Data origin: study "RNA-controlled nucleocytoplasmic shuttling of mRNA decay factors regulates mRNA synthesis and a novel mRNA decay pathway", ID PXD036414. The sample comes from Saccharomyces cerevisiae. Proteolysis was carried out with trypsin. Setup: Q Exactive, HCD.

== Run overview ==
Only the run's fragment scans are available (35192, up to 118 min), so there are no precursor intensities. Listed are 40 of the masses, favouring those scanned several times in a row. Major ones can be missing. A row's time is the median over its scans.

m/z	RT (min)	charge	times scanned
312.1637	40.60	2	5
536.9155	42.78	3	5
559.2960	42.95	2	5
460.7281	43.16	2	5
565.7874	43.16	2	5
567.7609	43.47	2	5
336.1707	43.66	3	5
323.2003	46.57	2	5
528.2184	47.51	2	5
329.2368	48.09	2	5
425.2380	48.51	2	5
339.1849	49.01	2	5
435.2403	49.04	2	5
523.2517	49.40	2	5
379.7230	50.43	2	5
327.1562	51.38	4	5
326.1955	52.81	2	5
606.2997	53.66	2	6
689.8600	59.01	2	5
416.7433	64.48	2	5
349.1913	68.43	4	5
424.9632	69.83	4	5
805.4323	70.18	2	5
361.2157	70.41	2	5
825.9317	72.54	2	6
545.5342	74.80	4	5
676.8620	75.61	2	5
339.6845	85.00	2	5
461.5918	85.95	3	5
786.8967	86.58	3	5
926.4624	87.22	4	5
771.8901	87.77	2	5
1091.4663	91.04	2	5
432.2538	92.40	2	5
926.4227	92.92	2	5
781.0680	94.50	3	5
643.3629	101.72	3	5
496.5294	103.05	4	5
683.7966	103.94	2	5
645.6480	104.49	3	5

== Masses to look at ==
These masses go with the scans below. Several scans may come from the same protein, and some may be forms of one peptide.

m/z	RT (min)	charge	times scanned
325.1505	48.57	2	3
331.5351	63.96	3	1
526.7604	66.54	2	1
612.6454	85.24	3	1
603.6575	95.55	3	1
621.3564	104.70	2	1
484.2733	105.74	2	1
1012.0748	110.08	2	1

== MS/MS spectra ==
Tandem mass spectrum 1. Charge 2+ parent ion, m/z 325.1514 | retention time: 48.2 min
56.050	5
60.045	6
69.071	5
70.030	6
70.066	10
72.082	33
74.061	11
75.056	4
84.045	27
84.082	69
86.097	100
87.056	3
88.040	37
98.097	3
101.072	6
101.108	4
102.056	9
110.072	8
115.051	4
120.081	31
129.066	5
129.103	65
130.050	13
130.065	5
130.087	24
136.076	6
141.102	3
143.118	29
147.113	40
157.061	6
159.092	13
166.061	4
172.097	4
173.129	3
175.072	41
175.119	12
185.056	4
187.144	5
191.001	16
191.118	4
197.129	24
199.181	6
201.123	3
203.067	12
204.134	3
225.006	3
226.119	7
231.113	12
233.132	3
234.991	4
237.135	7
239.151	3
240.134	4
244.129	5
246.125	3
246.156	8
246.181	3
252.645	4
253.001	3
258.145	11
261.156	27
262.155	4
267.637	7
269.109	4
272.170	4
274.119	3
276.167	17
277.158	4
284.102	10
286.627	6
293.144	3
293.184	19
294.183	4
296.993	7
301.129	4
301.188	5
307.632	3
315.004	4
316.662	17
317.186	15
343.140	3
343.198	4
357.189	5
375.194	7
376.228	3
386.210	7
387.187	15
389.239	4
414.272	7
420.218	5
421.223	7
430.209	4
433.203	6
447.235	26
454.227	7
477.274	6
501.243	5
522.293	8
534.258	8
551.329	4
Peak labels: none made
Best match: unidentified

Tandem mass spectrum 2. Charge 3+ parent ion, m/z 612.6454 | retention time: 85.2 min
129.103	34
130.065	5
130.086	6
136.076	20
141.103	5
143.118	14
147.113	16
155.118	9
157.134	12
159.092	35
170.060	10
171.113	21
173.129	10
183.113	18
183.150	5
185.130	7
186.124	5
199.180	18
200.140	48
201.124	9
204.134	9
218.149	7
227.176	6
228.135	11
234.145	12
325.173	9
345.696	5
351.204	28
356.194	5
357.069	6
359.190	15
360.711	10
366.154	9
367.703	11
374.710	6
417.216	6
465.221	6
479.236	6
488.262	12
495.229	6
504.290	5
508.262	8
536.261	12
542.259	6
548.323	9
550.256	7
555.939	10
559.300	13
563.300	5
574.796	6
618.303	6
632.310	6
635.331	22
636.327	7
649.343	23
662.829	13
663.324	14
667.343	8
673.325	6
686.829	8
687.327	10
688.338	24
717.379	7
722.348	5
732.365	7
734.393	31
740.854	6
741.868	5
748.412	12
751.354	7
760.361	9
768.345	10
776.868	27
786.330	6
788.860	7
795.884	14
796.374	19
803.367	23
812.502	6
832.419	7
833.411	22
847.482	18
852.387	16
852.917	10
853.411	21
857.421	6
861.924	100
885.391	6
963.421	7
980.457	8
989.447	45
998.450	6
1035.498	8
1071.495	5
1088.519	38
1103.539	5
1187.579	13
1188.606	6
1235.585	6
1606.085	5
Peak labels:
147.113: y1 +K
204.134: y2 +G
351.204: y3 +F
488.262: y4 +H
559.300: y5 +A
688.338: y6 +E
803.367: y7 +D
989.447: y8 +W
495.229: y8++
1088.519: y9 +V
1187.579: y10 +V
662.829: y11++ +H
776.868: y13++ +NN
833.411: y14++ +I
555.939: y14+++
861.924: y15++ +G
171.113: b2 +IG
649.343: b6
325.173: b6++
748.412: b7 +V
374.710: b7++
847.482: b8 +V
574.796: b10++ +WD
129.103: y1-H2O
130.086: y1-NH3
186.124: y2-H2O
1071.495: y9-NH3
852.917: y15-H2O++
853.411: y15-NH3++
632.310: b6-NH3
143.118: a2
200.140: int. IN-CO
228.135: int. IN
366.154: int. NNH
465.221: int. NNHV
479.236: int. INNH
159.092: imm(W)
Best match: IGINNHVVWDEAHFGK - almost certain
From: Dolichyl-phosphate-mannose--protein mannosyltransferase 2 (PMT2, P31382)

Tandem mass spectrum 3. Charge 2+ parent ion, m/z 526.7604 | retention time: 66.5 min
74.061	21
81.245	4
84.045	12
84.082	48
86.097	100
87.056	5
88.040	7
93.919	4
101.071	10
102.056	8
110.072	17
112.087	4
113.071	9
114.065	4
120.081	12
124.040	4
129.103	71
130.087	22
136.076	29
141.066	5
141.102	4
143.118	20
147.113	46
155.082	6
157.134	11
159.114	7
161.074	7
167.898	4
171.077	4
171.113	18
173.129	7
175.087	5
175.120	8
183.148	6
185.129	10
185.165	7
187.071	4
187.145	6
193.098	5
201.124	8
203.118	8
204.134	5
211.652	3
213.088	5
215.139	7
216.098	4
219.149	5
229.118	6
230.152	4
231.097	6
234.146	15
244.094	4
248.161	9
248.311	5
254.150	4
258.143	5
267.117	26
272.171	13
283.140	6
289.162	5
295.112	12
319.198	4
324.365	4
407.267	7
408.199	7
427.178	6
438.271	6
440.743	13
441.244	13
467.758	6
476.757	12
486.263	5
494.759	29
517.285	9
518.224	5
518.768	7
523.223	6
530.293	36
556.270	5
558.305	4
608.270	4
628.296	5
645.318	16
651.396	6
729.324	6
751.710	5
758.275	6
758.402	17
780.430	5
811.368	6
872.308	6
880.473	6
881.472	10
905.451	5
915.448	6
Peak labels:
147.113: y1 +K
248.161: y2 +T
319.198: y3 +A
530.293: y5 +PN
645.318: y6 +D
758.402: y7 +I
295.112: b2 +M[Oxidation]F
408.199: b3 +I
523.223: b4 +D
129.103: y1-H2O
130.087: y1-NH3
230.152: y2-H2O
628.296: y6-NH3
267.117: a2
494.759: p-CH4SO++
283.140: int. PNA
74.061: imm(T)
84.082: imm(K-NH3)
86.097: imm(L/I)
87.056: imm(N)
88.040: imm(D)
120.081: imm(F)
Best match: M[Oxidation]FIDPNATK - almost certain
From: Eisosome protein 1 (EIS1, Q05050)

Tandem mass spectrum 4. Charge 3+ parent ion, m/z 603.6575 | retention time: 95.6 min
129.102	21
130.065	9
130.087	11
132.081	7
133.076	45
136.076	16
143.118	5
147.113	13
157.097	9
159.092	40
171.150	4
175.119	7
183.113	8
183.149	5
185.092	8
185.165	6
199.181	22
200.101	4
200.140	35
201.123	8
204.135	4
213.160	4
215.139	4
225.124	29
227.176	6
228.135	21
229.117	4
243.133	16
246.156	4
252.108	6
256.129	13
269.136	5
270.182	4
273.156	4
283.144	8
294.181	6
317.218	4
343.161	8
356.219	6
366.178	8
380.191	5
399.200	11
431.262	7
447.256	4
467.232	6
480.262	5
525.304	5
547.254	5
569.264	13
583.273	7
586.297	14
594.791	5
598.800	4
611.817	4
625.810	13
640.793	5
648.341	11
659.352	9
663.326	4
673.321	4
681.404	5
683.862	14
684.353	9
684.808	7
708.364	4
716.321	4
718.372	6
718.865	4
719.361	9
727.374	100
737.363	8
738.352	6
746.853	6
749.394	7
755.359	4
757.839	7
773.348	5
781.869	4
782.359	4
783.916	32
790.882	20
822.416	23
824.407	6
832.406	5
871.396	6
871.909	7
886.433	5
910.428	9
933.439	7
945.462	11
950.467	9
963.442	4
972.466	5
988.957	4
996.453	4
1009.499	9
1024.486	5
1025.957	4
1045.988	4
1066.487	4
Peak labels:
147.113: y1 +K
204.135: y2 +G
317.218: y3 +I
431.262: y4 +N
681.404: y6 +IH
598.800: y10++
648.341: y11++ +V
683.862: y12++ +A
727.374: y13++ +S
783.916: y14++ +I
243.133: b2 +[Acetyl]-SL
356.219: b3 +I
129.102: y1-H2O
130.087: y1-NH3
718.372: y13-H2O++
718.865: y13-NH3++
225.124: b2-H2O
738.352: b13-NH3++
215.139: a2
366.178: int. DIH
Best match: [Acetyl]-SLISAVEDRDIHNIGK - almost certain
From: Eisosome protein 1 (EIS1, Q05050)

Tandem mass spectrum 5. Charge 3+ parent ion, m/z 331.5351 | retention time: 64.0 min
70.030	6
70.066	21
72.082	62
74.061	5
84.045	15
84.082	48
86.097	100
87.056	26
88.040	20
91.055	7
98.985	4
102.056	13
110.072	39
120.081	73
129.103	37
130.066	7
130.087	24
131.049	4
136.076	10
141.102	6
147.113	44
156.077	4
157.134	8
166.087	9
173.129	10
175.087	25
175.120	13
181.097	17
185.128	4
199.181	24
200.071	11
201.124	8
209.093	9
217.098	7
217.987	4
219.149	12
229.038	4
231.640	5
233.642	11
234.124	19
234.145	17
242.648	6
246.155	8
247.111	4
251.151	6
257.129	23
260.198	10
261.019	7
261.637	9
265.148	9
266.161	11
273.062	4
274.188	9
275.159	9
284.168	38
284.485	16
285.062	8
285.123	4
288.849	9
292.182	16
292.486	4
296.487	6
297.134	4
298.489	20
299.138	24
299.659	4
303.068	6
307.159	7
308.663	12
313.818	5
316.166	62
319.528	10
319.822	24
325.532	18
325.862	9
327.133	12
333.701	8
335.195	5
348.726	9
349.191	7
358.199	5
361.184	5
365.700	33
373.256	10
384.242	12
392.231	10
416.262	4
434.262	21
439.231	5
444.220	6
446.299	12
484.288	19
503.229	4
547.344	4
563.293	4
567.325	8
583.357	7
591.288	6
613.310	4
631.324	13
Peak labels:
147.113: y1 +K
74.061: y1++
260.198: y2 +L
446.299: y4 +SV
583.357: y5 +H
292.182: y5++
348.726: y6++ +L
384.242: y7++ +A
288.849: y8+++ +P
129.103: y1-H2O
130.087: y1-NH3
209.093: b2-NH3
392.231: b4-H2O
265.148: b5-H2O++
308.663: b6-H2O++
358.199: b7-H2O++
325.532: p-H2O+++
325.862: p-NH3+++
70.066: imm(P)
72.082: imm(V)
84.045: imm(Q-NH3)
84.082: imm(K-NH3)
86.097: imm(L/I)
110.072: imm(H)
Best match: QPALHSVLK - almost certain
From: eIF-2-alpha kinase activator GCN1 (GCN1, P33892)

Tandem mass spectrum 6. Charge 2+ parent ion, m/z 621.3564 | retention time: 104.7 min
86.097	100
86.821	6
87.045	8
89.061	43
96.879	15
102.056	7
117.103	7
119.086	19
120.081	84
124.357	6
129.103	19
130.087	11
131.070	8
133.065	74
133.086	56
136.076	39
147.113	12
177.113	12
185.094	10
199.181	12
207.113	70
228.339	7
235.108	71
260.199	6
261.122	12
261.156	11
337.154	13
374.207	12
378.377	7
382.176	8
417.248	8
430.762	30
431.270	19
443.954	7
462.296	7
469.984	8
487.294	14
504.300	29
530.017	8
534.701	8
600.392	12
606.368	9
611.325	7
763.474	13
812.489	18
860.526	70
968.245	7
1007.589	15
Peak labels:
147.113: y1 +K
261.156: y2 +N
763.474: y6
860.526: y7 +P
430.762: y7++
1007.589: y8 +F
504.300: y8++
235.108: b2 +AY
382.176: b3 +F
129.103: y1-H2O
130.087: y1-NH3
207.113: a2
261.122: int. PY
374.207: int. PYL
487.294: int. PYLL
86.097: imm(L/I)
120.081: imm(F)
136.076: imm(Y)
Best match: AYFPYLLINK - highly likely
From: DNA polymerase delta catalytic subunit (POL3, P15436)

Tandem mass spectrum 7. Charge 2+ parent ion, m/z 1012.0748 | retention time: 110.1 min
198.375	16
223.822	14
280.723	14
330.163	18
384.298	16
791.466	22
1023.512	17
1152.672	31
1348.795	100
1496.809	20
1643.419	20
Peak labels:
791.466: y7
1152.672: y10 +IFT
1348.795: y12 +PV
330.163: b3 +LES
Best match: LESVVM[Oxidation]PVIFTALALFTR - about even
From: Dolichyl-phosphate-mannose--protein mannosyltransferase 2 (PMT2, P31382), if the peptide is right

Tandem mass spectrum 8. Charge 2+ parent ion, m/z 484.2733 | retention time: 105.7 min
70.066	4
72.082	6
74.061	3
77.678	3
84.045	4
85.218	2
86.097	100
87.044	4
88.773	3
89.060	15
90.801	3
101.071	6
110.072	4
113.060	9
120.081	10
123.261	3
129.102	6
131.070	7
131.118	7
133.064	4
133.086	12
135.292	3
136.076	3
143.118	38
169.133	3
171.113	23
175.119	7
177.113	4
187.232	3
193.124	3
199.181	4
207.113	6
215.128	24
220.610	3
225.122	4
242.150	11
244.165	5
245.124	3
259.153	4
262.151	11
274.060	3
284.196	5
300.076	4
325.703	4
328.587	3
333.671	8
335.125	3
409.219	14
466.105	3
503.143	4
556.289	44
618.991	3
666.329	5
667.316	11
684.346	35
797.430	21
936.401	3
Peak labels:
175.119: y1 +R
262.151: y2 +S
409.219: y3 +F
556.289: y4 +F
684.346: y5 +Q
797.430: y6 +L
171.113: b2 +GL
284.196: b3 +L
245.124: y2-NH3
666.329: y5-H2O
667.316: y5-NH3
333.671: y5-H2O++
143.118: a2
242.150: int. LQ
84.045: imm(Q-NH3)
86.097: imm(L/I)
101.071: imm(Q)
120.081: imm(F)
Best match: GLLQFFSR - almost certain
From: YAP1-binding protein 2 (YBP2, P53169)

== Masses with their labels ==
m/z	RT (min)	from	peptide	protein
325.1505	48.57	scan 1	unassigned	-
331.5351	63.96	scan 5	QPALHSVLK	GCN1
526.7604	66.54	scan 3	M[Oxidation]FIDPNATK	EIS1
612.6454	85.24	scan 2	IGINNHVVWDEAHFGK	PMT2
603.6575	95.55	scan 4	[Acetyl]-SLISAVEDRDIHNIGK	EIS1
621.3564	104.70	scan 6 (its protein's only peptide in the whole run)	AYFPYLLINK	POL3 (rests on one peptide)
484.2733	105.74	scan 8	GLLQFFSR	YBP2
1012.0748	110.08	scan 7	LESVVM[Oxidation]PVIFTALALFTR (uncertain)	PMT2, if the peptide is right

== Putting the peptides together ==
- Scans 3 and 4: 2 peptides of Eisosome protein 1 (EIS1, Q05050). These scans cover residues 2-17 and 108-116 of its 843 residues.